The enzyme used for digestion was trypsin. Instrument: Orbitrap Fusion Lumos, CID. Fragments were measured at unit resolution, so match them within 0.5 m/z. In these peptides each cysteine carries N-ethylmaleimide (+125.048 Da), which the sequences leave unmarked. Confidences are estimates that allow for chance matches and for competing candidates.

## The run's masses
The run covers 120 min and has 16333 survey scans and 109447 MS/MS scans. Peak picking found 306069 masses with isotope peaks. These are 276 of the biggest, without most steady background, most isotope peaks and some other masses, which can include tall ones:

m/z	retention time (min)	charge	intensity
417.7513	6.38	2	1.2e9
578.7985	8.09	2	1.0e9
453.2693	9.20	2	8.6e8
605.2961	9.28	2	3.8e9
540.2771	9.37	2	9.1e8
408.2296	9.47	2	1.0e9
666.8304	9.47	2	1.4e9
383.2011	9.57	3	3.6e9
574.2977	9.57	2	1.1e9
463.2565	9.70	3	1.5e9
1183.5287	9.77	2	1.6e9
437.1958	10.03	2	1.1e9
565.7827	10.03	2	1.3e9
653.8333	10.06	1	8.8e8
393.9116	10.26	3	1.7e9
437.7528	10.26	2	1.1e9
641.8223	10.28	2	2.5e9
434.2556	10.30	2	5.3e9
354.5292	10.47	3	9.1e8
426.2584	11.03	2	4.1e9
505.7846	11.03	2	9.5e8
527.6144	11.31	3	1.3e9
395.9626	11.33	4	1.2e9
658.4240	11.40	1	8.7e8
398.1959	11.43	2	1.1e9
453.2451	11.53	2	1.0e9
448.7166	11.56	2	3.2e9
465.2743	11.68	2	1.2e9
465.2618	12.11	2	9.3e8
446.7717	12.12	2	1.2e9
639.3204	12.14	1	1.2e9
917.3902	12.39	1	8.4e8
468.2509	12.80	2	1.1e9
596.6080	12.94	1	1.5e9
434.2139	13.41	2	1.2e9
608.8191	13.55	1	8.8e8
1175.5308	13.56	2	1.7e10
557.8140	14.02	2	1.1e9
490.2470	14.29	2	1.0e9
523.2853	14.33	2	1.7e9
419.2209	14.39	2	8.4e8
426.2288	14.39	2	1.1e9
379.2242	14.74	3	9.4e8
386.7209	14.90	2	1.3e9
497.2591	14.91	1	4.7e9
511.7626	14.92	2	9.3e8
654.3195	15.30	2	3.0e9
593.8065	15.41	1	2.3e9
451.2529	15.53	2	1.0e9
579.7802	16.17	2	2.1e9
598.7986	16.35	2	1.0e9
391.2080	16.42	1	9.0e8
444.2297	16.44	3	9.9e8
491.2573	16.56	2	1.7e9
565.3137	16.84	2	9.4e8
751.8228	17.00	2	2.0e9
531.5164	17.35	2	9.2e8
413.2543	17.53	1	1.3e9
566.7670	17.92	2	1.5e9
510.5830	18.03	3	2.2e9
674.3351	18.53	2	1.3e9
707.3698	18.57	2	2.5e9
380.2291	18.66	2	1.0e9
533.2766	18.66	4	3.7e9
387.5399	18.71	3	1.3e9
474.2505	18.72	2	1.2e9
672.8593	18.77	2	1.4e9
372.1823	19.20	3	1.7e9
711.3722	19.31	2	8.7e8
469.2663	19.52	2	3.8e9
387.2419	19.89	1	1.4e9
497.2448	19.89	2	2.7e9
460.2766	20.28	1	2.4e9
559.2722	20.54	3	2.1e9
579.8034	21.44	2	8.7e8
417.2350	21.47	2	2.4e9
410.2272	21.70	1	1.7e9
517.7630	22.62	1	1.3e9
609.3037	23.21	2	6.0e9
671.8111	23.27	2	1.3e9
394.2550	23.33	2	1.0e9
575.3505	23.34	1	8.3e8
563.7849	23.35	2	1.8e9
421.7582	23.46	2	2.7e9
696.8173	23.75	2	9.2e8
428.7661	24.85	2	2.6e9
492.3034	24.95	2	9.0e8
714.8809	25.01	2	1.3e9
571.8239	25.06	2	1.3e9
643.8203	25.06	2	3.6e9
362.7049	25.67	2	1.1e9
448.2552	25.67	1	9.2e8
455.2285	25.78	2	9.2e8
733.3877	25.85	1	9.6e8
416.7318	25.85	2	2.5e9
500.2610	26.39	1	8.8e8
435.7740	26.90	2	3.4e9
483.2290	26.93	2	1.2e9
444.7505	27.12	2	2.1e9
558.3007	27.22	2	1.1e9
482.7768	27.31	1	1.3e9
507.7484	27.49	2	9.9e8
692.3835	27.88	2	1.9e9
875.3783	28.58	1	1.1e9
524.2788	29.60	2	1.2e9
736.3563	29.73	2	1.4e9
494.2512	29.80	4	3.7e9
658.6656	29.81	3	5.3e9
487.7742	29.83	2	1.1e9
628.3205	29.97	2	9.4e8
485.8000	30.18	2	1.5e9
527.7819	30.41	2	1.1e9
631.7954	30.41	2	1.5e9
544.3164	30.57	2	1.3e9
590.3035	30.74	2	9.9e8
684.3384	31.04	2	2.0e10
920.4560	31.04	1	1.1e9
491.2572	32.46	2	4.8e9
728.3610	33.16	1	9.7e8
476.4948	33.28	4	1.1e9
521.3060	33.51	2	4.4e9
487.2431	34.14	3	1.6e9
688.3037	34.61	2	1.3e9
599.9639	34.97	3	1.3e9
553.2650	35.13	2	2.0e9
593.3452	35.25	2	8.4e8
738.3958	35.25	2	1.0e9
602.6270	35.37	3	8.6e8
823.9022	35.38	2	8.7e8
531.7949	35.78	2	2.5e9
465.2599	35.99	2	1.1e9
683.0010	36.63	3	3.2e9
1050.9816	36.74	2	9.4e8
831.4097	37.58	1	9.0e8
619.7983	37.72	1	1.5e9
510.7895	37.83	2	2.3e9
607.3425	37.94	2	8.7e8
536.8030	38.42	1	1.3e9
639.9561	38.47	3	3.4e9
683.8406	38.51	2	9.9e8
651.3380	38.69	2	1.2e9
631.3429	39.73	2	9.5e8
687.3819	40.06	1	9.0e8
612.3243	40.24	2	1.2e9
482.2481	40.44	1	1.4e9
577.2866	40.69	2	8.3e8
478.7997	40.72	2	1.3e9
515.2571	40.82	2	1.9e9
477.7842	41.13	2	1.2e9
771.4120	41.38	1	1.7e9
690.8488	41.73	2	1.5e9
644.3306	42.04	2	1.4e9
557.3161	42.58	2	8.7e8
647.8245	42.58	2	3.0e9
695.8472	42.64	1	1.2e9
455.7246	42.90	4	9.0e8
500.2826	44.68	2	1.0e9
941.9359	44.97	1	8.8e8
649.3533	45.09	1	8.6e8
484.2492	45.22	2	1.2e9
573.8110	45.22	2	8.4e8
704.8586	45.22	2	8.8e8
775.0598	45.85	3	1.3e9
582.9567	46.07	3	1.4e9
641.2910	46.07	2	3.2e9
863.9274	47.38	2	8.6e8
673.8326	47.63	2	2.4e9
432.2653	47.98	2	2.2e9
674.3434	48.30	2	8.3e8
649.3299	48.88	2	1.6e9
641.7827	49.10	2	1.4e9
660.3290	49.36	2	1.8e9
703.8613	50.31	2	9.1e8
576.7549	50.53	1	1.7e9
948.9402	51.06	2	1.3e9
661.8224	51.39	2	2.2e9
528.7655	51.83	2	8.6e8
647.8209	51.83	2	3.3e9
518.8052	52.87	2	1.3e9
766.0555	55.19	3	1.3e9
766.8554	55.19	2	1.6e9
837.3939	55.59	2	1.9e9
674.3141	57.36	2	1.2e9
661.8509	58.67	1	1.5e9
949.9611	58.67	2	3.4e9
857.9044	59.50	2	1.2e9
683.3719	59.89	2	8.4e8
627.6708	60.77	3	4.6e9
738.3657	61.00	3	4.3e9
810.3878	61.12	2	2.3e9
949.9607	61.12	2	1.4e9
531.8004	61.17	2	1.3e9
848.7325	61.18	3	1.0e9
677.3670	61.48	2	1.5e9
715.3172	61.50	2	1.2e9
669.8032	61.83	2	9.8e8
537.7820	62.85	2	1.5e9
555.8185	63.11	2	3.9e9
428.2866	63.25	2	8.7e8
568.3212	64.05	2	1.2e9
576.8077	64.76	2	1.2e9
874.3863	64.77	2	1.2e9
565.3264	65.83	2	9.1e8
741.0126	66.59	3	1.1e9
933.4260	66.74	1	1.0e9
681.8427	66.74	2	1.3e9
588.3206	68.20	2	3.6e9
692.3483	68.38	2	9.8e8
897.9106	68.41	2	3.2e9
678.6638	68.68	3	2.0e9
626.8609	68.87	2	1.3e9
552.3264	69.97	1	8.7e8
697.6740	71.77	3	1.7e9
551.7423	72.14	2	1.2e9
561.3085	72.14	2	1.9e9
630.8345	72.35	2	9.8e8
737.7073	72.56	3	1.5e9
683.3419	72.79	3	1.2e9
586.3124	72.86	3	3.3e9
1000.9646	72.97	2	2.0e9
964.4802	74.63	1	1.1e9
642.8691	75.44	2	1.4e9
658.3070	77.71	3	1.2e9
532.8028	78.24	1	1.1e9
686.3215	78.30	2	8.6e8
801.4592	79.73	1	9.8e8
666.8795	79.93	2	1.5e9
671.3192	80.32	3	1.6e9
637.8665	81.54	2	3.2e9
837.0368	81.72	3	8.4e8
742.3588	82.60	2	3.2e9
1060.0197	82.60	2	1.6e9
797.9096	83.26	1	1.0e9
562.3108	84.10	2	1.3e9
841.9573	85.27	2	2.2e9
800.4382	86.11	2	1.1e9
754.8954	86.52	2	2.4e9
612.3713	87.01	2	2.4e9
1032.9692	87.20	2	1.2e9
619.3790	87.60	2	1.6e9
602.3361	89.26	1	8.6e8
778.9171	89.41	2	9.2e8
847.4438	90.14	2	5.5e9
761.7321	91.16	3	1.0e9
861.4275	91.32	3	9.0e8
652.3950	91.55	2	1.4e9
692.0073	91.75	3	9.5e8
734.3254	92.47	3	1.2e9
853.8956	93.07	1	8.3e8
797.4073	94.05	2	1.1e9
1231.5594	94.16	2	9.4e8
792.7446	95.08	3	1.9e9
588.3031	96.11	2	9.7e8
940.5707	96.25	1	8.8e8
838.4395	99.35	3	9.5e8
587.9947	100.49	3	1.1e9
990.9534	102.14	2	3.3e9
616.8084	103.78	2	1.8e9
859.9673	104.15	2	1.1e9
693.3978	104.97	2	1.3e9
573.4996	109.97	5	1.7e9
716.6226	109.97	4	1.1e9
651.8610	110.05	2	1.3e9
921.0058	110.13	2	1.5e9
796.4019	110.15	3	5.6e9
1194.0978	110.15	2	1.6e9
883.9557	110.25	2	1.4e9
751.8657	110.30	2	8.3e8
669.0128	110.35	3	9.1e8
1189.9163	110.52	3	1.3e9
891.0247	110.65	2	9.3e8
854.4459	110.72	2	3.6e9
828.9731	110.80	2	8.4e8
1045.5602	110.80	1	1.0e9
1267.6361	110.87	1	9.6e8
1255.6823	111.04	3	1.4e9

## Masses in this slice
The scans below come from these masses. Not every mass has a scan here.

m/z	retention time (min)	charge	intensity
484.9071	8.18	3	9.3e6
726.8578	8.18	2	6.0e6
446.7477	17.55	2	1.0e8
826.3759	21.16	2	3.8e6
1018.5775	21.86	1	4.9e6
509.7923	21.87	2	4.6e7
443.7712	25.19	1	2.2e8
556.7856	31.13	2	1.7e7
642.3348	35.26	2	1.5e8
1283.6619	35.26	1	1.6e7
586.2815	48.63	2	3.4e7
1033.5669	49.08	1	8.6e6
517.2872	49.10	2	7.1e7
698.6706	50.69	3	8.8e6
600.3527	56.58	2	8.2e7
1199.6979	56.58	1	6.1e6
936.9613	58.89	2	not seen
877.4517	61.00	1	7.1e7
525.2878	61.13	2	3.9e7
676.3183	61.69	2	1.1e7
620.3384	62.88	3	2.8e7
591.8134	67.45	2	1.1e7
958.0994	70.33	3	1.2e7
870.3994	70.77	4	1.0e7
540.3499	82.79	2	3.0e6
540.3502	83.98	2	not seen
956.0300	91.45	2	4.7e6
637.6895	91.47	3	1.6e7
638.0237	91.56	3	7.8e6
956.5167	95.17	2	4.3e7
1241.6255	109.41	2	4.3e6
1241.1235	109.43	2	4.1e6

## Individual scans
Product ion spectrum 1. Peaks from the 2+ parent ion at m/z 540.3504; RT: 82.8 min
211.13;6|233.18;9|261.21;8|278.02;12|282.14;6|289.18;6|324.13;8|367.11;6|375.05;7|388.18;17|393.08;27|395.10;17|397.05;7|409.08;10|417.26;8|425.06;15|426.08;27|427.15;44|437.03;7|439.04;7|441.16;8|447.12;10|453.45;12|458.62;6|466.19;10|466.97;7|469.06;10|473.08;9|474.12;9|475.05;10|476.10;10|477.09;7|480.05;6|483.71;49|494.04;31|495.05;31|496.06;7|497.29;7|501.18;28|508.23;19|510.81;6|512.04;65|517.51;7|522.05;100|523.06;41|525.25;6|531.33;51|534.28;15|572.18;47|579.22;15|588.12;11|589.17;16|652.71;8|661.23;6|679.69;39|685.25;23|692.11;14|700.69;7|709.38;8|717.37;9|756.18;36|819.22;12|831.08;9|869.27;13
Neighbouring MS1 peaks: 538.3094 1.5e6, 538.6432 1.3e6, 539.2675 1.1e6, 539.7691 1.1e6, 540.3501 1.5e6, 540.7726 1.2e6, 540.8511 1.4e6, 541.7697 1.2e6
Putative peptide: LPLALALVNR
How sure: 99%
Fragment assignments:
  211.13 b2
  324.13 b3
  367.11 a4
  388.18 y3
  395.10 b4
  483.71 y9^2
  501.18 y4
  508.23 b5
  531.33 precursor-H2O^2
  572.18 y5
  579.22 b6
  685.25 y6
  756.18 y7
  869.27 y8

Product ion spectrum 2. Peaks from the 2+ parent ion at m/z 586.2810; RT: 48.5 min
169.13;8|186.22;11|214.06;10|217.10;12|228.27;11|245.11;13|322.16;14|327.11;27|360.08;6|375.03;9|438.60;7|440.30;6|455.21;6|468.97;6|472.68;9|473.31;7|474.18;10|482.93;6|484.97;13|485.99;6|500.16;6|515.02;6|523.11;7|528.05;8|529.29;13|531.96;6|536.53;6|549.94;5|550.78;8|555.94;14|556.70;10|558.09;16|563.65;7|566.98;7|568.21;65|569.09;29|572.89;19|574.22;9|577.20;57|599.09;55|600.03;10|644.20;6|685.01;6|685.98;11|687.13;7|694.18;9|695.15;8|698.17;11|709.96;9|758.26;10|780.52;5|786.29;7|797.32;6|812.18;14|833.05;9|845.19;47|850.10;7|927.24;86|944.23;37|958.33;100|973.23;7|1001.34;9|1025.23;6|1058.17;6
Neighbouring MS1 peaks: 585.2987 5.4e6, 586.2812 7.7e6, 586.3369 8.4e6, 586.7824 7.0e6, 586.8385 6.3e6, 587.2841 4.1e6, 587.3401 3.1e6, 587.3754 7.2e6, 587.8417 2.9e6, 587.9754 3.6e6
Putative peptide: LMDNVNYFR
How sure: 99%
Fragment assignments:
  217.10 a2
  245.11 b2
  322.16 y2
  360.08 b3
  474.18 b4
  484.97 y3
  485.99 y3 isotope
  555.94 b5-NH3
  572.89 b5
  577.20 precursor-H2O^2
  599.09 y4
  600.03 y4 isotope
  698.17 y5
  812.18 y6
  833.05 b7-NH3
  850.10 b7
  927.24 y7
  1058.17 y8

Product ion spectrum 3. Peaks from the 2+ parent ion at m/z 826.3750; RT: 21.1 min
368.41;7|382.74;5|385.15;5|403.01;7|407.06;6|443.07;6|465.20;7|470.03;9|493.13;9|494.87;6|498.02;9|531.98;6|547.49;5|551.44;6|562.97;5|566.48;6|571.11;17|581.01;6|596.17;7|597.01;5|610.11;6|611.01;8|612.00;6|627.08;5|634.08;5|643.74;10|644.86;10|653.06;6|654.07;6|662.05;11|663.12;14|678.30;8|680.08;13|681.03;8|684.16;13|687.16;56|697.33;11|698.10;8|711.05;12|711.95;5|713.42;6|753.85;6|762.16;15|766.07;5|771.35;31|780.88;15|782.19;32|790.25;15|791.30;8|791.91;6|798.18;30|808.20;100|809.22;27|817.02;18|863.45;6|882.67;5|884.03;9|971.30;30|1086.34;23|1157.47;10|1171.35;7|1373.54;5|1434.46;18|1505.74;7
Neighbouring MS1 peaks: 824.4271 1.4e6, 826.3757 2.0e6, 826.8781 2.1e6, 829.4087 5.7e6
Putative peptide: YDSEADSISITHDAK
How sure: 99%
Fragment assignments:
  470.03 y4
  494.87 b4
  571.11 y5
  643.74 y12^2
  653.06 a6
  663.12 b6-H2O
  678.30 y13-H2O^2
  681.03 b6
  684.16 y6
  687.16 y13^2
  771.35 y7
  817.02 precursor-H2O^2
  971.30 y9
  1086.34 y10
  1157.47 y11
  1373.54 y13
  1434.46 b13

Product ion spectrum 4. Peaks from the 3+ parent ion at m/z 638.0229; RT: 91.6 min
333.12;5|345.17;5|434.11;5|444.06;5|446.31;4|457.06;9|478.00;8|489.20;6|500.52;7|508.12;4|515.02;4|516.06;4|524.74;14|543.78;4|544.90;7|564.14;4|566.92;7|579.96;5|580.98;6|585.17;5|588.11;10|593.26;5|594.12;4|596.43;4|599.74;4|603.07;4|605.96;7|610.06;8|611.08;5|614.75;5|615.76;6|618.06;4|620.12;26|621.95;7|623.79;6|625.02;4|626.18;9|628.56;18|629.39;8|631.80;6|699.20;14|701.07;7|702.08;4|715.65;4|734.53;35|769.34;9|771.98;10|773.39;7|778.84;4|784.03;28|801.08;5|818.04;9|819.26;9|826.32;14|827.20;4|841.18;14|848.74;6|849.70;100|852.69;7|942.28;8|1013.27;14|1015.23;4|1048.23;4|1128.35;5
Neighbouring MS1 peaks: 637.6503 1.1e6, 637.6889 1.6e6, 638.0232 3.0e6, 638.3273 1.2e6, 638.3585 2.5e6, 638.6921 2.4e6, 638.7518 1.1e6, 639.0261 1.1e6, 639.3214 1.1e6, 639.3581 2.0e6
Putative peptide: NVMVALREPSLGPVMGIK picked at isotope +1
How sure: 95%
Fragment assignments:
  444.06 b4
  457.06 b8^2
  515.02 b5
  564.14 y11^2
  610.06 b6-H2O
  626.18 y6-H2O
  699.20 y13^2
  701.07 y7
  702.08 y7 isotope
  734.53 y14^2
  784.03 y15^2 or b7
  826.32 b16^2
  849.70 y16^2

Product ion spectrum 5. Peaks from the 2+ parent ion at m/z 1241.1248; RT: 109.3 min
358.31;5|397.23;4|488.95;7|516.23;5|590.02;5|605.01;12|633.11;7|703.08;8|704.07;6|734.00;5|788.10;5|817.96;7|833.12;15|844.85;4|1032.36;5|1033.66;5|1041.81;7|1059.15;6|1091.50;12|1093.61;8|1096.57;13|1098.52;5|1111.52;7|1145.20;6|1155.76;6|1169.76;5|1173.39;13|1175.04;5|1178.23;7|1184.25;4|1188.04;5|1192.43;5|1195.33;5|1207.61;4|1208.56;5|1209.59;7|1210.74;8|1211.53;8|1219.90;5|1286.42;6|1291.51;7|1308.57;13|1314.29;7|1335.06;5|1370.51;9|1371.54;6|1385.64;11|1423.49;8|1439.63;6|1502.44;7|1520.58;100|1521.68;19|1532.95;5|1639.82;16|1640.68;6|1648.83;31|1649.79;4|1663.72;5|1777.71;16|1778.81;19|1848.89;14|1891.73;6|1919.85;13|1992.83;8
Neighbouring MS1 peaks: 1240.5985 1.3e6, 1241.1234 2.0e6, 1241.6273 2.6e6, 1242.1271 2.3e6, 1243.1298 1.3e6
Putative peptide: AVEVYAAEKPDLVFMDITMPNK
How sure: 99%
Fragment assignments:
  488.95 y4
  590.02 y5
  605.01 a6
  633.11 b6
  703.08 y6
  833.12 b8
  1041.81 y18^2
  1091.50 y19^2
  1096.57 y9
  1173.39 b11
  1195.33 y10
  1286.42 b12
  1291.51 y11-NH3
  1308.57 y11
  1385.64 b13
  1423.49 y12
  1502.44 y13-H2O
  1520.58 y13
  1521.68 y13 isotope
  1648.83 y14
  1649.79 y14 isotope
  1663.72 b15
  1777.71 y15
  1848.89 y16
  1891.73 b17
  1919.85 y17
  1992.83 b18

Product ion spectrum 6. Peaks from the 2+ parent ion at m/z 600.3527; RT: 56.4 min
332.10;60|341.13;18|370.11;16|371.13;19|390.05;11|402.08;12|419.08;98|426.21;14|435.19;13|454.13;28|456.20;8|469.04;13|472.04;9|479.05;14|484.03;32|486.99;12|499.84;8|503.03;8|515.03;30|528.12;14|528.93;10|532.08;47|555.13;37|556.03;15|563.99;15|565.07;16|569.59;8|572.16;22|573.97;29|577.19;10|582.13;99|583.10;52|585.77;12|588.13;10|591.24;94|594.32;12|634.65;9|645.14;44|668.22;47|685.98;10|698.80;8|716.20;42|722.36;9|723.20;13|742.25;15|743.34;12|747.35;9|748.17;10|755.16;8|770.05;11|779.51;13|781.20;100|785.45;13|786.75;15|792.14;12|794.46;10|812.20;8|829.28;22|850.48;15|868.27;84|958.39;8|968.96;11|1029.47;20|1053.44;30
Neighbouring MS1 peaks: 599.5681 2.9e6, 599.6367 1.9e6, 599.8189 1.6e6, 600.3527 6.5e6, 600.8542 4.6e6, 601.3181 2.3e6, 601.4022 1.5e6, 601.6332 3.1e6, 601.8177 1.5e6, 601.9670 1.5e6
Putative peptide: AVAELALISGQK
How sure: 99%
Fragment assignments:
  332.10 y3
  371.13 b4
  419.08 y4
  456.20 a5
  484.03 b5
  532.08 y5
  555.13 b6
  556.03 b6 isotope
  591.24 precursor-H2O^2
  645.14 y6
  668.22 b7
  716.20 y7
  781.20 b8
  812.20 y8-NH3
  829.28 y8
  868.27 b9
  958.39 y9
  1029.47 y10
  1053.44 b11

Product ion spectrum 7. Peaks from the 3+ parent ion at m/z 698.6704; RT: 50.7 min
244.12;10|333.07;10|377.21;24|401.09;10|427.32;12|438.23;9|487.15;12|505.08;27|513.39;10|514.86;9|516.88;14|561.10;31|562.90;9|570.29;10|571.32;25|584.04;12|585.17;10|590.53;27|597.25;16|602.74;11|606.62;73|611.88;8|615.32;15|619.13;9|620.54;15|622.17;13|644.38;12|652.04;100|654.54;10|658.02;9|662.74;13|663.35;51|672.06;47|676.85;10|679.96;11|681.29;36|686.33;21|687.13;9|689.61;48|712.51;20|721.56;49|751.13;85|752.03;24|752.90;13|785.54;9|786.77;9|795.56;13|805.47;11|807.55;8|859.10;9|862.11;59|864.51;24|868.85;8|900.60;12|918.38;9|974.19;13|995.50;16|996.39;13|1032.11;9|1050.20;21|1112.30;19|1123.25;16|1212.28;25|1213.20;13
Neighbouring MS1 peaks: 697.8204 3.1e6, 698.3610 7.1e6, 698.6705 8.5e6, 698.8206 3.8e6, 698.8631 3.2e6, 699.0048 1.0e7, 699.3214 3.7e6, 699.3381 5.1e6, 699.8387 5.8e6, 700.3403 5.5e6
Putative peptide: EEVDTRNEADALVFQTEK
How sure: 99%
Fragment assignments:
  487.15 b8^2 or y4-H2O
  505.08 y4
  561.10 y10^2
  606.62 b11-H2O^2 or y16-H2O^3
  652.04 y5
  663.35 b12-H2O^2
  672.06 b12^2
  721.56 b13^2
  751.13 y6
  752.03 y6 isotope
  795.56 b14^2
  859.10 b15^2
  868.85 y15^2
  918.38 y16^2 or y8-NH3
  1050.20 y9

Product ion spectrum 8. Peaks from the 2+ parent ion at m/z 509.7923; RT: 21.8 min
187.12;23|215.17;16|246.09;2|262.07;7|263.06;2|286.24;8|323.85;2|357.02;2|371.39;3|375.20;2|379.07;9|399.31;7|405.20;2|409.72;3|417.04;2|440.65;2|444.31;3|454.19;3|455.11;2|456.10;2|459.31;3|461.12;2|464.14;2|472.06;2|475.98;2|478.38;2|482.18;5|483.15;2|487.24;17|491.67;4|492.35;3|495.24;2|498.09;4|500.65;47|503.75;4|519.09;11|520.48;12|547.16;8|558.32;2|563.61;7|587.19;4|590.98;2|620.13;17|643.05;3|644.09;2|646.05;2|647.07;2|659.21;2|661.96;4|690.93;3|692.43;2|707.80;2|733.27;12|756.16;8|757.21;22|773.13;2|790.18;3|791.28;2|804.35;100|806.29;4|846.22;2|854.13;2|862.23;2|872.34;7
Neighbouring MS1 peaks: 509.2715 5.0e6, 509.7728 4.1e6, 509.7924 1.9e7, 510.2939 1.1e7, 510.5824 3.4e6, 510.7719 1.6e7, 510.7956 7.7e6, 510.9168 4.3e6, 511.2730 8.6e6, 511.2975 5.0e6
Putative peptide: TIALTGSEVK
How sure: 99%
Fragment assignments:
  187.12 a2
  215.17 b2
  246.09 y2
  286.24 b3
  399.31 b4
  444.31 y4-H2O
  459.31 y9^2
  482.18 b5-H2O
  500.65 precursor-H2O^2
  519.09 y5
  620.13 y6
  733.27 y7
  773.13 b8
  804.35 y8
  872.34 b9

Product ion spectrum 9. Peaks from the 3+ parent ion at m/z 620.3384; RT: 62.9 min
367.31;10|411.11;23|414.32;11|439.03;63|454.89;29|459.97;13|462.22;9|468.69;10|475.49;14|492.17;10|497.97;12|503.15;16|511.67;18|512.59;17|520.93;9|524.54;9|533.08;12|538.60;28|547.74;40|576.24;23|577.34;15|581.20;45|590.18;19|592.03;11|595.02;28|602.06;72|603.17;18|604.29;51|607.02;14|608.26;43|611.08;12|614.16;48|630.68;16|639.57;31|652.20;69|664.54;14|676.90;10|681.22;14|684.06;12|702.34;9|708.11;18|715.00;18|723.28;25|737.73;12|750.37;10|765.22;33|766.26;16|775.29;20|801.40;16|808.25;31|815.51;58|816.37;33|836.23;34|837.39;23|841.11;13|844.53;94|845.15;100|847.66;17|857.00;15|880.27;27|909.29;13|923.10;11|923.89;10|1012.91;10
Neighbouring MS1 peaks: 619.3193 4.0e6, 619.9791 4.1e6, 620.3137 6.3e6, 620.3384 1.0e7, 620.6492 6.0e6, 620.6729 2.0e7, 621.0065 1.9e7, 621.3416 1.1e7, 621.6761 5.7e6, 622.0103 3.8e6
Putative peptide: VASGVSAHNLSALATIGYK
How sure: 99%
Fragment assignments:
  468.69 b10^2
  547.74 b12^2
  581.20 y5
  604.29 b13^2
  614.16 precursor-H2O^3
  639.57 b14^2
  652.20 y6
  681.22 b15-H2O^2 or a8
  723.28 y14^2
  765.22 y7
  766.26 y7 isotope
  775.29 b17^2
  801.40 y16^2
  836.23 y8
  837.39 y8 isotope
  845.15 y17^2
  857.00 b18^2
  880.27 y18^2

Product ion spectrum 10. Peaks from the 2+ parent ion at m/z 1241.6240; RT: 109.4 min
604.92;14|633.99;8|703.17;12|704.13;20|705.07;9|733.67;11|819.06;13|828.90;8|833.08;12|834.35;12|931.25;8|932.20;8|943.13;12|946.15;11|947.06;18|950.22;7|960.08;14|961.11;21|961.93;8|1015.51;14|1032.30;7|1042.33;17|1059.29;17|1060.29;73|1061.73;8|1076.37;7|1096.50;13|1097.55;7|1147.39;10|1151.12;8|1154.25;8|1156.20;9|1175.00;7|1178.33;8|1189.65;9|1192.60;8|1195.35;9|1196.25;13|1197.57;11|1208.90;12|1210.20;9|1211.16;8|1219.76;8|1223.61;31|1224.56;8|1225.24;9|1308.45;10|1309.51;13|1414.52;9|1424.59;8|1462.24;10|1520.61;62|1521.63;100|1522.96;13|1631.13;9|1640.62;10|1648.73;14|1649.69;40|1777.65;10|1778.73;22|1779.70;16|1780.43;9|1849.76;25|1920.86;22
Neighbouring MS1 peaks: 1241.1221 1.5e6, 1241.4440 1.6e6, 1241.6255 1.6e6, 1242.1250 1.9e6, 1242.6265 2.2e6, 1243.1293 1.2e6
Putative peptide: AVEVYAAEKPDLVFMDITMPNK picked at isotope +1
How sure: 90%
Lower-ranked matches: AVEVYAAEKPDLVFMDITMPN[Deamidated]K (5%)
Either deamidation, or the instrument picked a heavier isotope.
Fragment assignments (top candidate):
  703.17 y6
  704.13 b7
  705.07 b7 isotope
  833.08 b8
  931.25 y8-H2O
  932.20 y8-NH3
  1096.50 y9
  1097.55 y9 isotope
  1156.20 y20^2
  1178.33 y10-NH3
  1195.35 y10
  1308.45 y11
  1520.61 y13
  1648.73 y14
  1777.65 y15
  1778.73 b16
  1779.70 b16 isotope

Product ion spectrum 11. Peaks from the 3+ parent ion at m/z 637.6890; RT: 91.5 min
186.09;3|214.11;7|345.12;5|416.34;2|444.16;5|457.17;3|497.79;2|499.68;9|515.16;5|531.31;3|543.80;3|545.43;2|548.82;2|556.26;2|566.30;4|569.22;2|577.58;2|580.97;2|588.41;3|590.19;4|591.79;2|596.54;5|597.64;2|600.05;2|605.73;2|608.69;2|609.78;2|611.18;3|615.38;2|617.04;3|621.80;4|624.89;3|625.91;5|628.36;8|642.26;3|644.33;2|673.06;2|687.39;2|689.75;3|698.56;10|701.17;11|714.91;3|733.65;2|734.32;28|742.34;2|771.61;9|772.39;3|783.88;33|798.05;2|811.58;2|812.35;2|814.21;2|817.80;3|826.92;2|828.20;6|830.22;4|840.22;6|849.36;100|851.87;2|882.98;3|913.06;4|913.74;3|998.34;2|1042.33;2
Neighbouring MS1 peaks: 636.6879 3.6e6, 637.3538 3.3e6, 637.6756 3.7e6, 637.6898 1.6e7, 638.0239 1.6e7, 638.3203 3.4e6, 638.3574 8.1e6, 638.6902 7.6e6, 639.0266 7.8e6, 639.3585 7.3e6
Putative peptide: NVMVALREPSLGPVMGIK
How sure: 99%
Fragment assignments:
  186.09 a2
  214.11 b2
  345.12 b3
  444.16 b4
  499.68 y10^2
  515.16 b5
  628.36 b6
  644.33 y6
  698.56 y13^2
  701.17 y7
  734.32 y14^2
  783.88 y15^2
  798.05 b15^2
  849.36 y16^2
  882.98 b17^2

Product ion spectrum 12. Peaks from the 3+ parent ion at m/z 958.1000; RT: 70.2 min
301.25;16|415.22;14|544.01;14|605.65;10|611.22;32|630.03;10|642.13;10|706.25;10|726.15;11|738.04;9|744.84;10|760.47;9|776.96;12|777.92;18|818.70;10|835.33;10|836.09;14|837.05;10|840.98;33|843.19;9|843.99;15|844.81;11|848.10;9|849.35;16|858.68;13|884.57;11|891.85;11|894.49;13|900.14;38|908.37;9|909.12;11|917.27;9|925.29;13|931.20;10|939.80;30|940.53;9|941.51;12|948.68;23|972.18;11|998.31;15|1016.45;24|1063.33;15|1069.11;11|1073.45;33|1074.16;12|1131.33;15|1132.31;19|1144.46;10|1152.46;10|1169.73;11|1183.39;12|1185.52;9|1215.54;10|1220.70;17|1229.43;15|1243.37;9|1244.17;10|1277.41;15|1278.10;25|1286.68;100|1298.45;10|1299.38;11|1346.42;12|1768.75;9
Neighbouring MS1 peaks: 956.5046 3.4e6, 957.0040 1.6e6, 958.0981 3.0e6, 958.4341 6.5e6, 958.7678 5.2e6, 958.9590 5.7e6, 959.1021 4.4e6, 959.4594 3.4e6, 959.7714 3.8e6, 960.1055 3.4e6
Putative peptide: YLNDETAHLQNEGWQTMDDPVNPGK
How sure: 99%
Fragment assignments:
  301.25 y3
  415.22 y4
  611.22 y6
  726.15 y7
  840.98 y8
  900.14 b15^2
  908.37 y16^2
  972.18 y9
  1016.45 b17^2
  1069.11 y19^2
  1073.45 y10
  1074.16 b18^2
  1131.33 b19^2
  1185.52 b10
  1220.70 b21-H2O^2
  1229.43 b21^2
  1286.68 b22^2
  1298.45 y23^2
  1299.38 b11

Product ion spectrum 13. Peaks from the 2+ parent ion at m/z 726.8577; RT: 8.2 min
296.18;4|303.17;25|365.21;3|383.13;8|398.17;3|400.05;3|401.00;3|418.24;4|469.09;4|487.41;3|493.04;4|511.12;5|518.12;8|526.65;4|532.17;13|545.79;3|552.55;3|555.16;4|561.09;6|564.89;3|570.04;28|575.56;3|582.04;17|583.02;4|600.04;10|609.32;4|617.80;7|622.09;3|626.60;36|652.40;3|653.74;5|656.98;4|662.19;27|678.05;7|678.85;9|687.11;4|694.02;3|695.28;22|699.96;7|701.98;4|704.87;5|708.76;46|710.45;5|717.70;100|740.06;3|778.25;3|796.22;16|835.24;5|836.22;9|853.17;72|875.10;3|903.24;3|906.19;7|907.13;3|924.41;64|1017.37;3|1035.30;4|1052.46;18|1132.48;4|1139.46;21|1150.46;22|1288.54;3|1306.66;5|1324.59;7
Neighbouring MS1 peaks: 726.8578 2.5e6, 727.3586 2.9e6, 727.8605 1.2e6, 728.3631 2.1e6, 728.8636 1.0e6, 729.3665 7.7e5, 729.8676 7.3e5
Putative peptide: EALSQAGTYNDRK
How sure: 99%
Fragment assignments:
  296.18 b3-H2O
  303.17 y2
  383.13 b4-H2O
  418.24 y3
  511.12 b5-H2O
  526.65 y9^2
  532.17 y4
  570.04 y10^2
  626.60 y11^2
  662.19 y12^2
  695.28 y5
  717.70 precursor-H2O^2
  778.25 y6-H2O
  796.22 y6
  835.24 y7-H2O
  853.17 y7
  924.41 y8
  1017.37 b10-H2O
  1052.46 y9
  1132.48 b11-H2O
  1139.46 y10
  1150.46 b11
  1288.54 b12-H2O

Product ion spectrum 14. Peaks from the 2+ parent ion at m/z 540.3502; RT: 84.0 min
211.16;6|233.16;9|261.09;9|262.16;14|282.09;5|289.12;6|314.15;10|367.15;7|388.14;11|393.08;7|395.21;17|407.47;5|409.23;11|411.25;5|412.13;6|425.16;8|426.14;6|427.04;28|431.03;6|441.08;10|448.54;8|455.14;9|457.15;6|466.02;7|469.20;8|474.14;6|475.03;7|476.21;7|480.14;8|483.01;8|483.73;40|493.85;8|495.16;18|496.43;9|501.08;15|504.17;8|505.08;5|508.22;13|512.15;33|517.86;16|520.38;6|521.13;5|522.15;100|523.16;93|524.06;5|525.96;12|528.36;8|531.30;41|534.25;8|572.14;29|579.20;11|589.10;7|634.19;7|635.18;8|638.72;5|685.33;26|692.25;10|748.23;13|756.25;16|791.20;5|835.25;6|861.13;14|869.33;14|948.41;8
Same precursor as scan 1. Recurring here: that scan's b6, y3, y4, y5, y6, y7, y8 and y9^2.
Putative peptide: LPLALALVNR
How sure: 99%
Fragment assignments:
  289.12 y2
  367.15 a4
  388.14 y3
  395.21 b4
  480.14 a5
  483.73 y9^2
  501.08 y4
  508.22 b5
  531.30 precursor-H2O^2
  572.14 y5
  579.20 b6
  685.33 y6
  692.25 b7
  756.25 y7
  869.33 y8
  948.41 y9-H2O

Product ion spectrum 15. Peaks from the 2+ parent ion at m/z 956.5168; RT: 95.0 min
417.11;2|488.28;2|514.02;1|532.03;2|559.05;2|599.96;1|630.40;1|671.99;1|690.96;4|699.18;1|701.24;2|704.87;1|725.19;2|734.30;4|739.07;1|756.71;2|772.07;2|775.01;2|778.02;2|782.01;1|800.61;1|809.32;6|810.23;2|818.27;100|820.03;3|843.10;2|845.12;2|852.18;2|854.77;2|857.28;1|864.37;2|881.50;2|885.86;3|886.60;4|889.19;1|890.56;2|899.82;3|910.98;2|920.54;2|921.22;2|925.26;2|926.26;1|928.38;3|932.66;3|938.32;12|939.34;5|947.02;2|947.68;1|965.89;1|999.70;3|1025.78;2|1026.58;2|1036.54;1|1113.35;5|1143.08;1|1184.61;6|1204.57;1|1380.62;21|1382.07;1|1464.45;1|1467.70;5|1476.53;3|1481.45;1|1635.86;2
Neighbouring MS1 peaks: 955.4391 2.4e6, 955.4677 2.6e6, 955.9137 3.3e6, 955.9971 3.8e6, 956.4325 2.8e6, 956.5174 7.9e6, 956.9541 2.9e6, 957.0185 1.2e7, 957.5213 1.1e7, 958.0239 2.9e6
Putative peptide: IYPASPVANLNAAAAAIER
How sure: 99%
Fragment assignments:
  532.03 b5
  690.96 y14^2
  701.24 y7
  734.30 y15^2
  772.07 y8
  809.32 y17-H2O^2
  818.27 y17^2
  886.60 y9
  899.82 y18^2
  1113.35 y11
  1184.61 y12
  1380.62 y14

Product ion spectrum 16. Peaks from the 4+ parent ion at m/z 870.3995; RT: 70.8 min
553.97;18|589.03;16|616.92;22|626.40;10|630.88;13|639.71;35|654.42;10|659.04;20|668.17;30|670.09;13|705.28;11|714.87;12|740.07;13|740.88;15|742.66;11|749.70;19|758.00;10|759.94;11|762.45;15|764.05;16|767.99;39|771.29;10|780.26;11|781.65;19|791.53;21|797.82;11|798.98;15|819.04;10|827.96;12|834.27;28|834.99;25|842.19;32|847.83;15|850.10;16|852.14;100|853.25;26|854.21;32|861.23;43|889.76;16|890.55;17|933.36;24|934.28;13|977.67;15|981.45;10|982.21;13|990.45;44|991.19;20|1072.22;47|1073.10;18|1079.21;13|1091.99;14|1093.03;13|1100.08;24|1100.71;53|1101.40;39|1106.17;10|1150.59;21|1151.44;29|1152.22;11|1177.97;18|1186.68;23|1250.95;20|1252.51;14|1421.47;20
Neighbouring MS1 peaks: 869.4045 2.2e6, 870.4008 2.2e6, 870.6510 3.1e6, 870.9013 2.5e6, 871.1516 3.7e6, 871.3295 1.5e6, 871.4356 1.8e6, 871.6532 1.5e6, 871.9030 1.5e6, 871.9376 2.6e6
Putative peptide: not identified

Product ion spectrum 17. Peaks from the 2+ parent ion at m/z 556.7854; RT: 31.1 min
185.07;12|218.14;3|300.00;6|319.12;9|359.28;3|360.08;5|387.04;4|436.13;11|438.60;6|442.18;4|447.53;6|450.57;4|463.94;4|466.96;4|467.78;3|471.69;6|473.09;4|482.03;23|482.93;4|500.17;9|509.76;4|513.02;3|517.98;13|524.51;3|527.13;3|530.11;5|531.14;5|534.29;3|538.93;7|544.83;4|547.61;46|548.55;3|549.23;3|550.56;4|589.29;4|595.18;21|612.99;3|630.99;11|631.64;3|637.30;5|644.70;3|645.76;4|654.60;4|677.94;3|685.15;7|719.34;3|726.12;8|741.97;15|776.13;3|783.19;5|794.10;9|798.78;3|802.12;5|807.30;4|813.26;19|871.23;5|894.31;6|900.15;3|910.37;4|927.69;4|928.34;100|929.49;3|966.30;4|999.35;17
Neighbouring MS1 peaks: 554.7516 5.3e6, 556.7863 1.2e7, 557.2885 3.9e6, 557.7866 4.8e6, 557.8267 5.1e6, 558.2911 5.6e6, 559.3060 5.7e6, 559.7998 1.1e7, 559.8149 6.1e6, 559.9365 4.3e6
Putative peptide: IADSMLYTAK
How sure: 99%
Fragment assignments:
  185.07 b2
  218.14 y2
  300.00 b3
  319.12 y3
  387.04 b4
  482.03 y4
  482.93 y4 isotope
  500.17 y9^2 or b5-H2O
  517.98 b5
  547.61 precursor-H2O^2
  595.18 y5
  630.99 b6
  726.12 y6
  776.13 b7-H2O
  794.10 b7
  813.26 y7
  910.37 y8-H2O
  928.34 y8
  929.49 y8 isotope
  966.30 b9
  999.35 y9

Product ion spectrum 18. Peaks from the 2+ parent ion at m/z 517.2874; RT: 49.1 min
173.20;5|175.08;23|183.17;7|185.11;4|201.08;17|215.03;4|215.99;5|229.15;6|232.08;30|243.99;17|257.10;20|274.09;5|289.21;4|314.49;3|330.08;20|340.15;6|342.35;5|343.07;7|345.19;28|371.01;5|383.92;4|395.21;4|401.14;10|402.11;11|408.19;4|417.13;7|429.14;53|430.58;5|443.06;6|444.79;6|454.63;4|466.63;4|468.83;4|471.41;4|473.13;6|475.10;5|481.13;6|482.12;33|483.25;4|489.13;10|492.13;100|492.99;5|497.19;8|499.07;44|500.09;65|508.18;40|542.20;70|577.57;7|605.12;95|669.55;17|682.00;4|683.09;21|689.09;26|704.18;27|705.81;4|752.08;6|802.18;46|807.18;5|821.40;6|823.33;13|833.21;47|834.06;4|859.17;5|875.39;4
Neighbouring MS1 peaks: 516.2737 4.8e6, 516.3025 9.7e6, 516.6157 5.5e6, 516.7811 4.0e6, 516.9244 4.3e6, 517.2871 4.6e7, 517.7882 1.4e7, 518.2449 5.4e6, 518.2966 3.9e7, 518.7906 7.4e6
Putative peptide: AEEVIFIGR
How sure: 99%
Fragment assignments:
  175.08 y1
  201.08 b2
  215.03 y2-NH3
  232.08 y2
  330.08 b3
  345.19 y3
  401.14 a4
  429.14 b4
  475.10 y4-NH3
  482.12 y8^2
  492.13 y4
  492.99 y4 isotope
  508.18 precursor-H2O^2
  542.20 b5
  605.12 y5
  689.09 b6
  704.18 y6
  802.18 b7
  833.21 y7
  834.06 y7 isotope

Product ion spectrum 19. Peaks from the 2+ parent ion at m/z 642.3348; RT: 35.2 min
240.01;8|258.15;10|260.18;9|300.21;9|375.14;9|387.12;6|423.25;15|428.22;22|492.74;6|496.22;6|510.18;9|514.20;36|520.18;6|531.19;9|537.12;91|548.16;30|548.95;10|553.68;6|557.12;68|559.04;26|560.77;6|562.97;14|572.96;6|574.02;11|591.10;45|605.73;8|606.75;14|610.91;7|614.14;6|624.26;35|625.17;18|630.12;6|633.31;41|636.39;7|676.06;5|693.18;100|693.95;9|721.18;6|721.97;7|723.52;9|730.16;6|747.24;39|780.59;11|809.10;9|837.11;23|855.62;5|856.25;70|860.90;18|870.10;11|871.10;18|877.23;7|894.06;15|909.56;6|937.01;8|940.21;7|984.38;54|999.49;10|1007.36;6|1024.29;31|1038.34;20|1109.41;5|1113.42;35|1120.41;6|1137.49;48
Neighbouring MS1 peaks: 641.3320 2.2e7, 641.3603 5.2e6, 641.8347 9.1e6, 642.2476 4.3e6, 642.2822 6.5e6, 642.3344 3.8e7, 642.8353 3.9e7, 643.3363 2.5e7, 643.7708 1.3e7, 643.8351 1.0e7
Putative peptide: AVEQYGVNYIK
How sure: 99%
Fragment assignments:
  260.18 y2
  300.21 b3
  423.25 y3
  428.22 b4
  492.74 y8^2
  520.18 y4-NH3
  537.12 y4
  557.12 y9^2
  574.02 b5-NH3
  591.10 b5
  606.75 y10^2
  630.12 b6-H2O
  633.31 precursor-H2O^2
  636.39 y5
  693.18 y6
  730.16 b7-NH3
  747.24 b7
  856.25 y7
  984.38 y8
  1007.36 b9-NH3
  1024.29 b9
  1109.41 a10
  1113.42 y9
  1120.41 b10-NH3
  1137.49 b10

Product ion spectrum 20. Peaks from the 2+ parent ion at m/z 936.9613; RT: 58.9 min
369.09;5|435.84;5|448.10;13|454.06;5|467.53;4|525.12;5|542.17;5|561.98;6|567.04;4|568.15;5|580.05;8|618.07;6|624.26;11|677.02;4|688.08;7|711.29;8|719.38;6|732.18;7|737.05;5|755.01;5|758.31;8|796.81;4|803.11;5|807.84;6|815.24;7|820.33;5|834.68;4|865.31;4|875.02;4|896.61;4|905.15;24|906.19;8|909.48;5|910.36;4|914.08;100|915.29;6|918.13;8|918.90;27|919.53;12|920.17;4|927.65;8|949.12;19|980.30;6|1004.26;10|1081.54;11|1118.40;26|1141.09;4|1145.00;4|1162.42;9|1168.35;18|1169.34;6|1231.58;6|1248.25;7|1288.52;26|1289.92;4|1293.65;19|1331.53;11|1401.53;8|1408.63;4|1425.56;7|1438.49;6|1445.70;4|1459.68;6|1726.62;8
Putative peptide: EEVNLGLNEEQAVTEAK
How sure: 99%
Fragment assignments:
  448.10 y4
  454.06 b4-H2O
  567.04 b5-H2O
  568.15 b5-NH3
  624.26 b6-H2O
  758.31 y14^2
  807.84 y15^2
  980.30 b9-H2O
  1004.26 y9
  1118.40 y10
  1231.58 y11
  1288.52 y12
  1401.53 y13
  1408.63 b13-NH3
  1425.56 b13
  1726.62 b16

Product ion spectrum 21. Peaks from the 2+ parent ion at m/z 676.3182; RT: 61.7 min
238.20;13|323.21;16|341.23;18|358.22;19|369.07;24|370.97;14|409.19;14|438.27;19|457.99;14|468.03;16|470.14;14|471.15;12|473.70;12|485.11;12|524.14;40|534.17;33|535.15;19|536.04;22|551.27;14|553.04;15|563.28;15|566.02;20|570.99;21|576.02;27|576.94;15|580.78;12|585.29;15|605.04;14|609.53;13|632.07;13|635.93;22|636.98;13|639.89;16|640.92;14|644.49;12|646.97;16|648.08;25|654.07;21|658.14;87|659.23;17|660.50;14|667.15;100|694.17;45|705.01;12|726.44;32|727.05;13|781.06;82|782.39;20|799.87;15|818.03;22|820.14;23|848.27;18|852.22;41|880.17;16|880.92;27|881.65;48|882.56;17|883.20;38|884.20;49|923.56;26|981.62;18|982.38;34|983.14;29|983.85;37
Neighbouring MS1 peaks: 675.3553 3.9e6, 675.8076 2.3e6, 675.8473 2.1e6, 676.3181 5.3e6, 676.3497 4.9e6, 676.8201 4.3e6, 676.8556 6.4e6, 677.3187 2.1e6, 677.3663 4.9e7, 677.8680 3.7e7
Putative peptide: LSCAASGIDFSR
How sure: 99%
Fragment assignments:
  409.19 y3
  524.14 y4
  553.04 b5-H2O
  570.99 b5
  658.14 b6
  659.23 b6 isotope
  667.15 precursor-H2O^2
  694.17 y6
  781.06 y7
  852.22 y8

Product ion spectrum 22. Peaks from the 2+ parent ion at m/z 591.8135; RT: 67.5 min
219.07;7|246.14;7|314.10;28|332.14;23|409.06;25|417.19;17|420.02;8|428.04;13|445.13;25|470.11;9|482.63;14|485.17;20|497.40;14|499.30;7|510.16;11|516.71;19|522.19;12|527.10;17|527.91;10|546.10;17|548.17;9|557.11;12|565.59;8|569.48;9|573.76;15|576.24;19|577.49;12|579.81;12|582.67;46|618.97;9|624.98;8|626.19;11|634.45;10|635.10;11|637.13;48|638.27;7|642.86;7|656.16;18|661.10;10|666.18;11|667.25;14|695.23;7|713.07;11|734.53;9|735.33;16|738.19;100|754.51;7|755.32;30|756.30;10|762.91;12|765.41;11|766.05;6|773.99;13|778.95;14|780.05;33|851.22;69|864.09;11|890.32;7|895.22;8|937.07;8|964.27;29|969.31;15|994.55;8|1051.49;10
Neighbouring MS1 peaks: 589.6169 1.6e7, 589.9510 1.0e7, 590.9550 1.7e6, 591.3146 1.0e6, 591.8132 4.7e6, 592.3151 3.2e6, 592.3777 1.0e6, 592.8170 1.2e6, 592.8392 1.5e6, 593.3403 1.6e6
Putative peptide: MSIITDIYAR
How sure: 99%
Fragment assignments:
  219.07 b2
  246.14 y2
  332.14 b3
  409.06 y3
  445.13 b4
  482.63 y8^2
  522.19 y4
  546.10 b5
  582.67 precursor-H2O^2
  637.13 y5
  638.27 y5 isotope
  661.10 b6
  738.19 y6
  851.22 y7
  964.27 y8
  1051.49 y9

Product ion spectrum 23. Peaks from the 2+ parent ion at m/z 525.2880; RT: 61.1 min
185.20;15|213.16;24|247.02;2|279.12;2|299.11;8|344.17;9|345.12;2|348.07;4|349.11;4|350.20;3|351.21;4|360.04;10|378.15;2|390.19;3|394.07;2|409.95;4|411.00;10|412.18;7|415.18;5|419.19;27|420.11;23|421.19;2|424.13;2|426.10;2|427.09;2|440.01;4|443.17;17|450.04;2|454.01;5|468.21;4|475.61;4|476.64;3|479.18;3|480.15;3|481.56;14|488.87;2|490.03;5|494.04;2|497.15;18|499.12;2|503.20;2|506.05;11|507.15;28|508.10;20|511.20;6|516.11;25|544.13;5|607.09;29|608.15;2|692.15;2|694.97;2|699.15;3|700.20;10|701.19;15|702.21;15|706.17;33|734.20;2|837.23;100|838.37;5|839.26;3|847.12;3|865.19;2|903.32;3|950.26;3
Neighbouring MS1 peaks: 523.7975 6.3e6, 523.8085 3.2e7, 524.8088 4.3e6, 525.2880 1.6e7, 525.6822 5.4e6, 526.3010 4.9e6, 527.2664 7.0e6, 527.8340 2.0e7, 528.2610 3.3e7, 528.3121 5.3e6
Putative peptide: VLMVTPFDK
How sure: 99%
Fragment assignments:
  185.20 a2
  213.16 b2
  344.17 b3
  419.19 y7^2
  443.17 b4
  475.61 y8^2
  506.05 y4
  516.11 precursor-H2O^2
  544.13 b5
  607.09 y5
  608.15 y5 isotope
  706.17 y6
  837.23 y7
  838.37 y7 isotope
  903.32 b8
  950.26 y8

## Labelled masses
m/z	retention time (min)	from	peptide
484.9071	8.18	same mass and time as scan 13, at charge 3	EALSQAGTYNDRK
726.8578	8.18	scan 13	EALSQAGTYNDRK
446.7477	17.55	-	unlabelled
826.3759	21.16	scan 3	YDSEADSISITHDAK
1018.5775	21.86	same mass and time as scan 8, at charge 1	TIALTGSEVK
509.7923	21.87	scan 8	TIALTGSEVK
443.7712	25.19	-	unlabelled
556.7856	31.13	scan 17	IADSMLYTAK
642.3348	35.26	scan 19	AVEQYGVNYIK
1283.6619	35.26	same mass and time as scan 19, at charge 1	AVEQYGVNYIK
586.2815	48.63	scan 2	LMDNVNYFR
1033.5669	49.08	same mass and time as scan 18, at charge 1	AEEVIFIGR
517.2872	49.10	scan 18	AEEVIFIGR
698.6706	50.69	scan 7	EEVDTRNEADALVFQTEK
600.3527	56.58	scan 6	AVAELALISGQK
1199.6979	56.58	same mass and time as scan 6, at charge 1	AVAELALISGQK
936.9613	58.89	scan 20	EEVNLGLNEEQAVTEAK
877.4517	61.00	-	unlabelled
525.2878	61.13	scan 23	VLMVTPFDK
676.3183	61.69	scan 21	LSCAASGIDFSR
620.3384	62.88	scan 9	VASGVSAHNLSALATIGYK
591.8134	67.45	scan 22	MSIITDIYAR
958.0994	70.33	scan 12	YLNDETAHLQNEGWQTMDDPVNPGK
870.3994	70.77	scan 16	unlabelled
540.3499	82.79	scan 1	LPLALALVNR
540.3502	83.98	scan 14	LPLALALVNR
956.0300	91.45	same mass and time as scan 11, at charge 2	NVMVALREPSLGPVMGIK
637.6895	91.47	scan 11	NVMVALREPSLGPVMGIK
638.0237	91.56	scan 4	NVMVALREPSLGPVMGIK picked at isotope +1
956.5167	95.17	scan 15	IYPASPVANLNAAAAAIER
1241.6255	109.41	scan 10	AVEVYAAEKPDLVFMDITMPNK picked at isotope +1
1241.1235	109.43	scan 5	AVEVYAAEKPDLVFMDITMPNK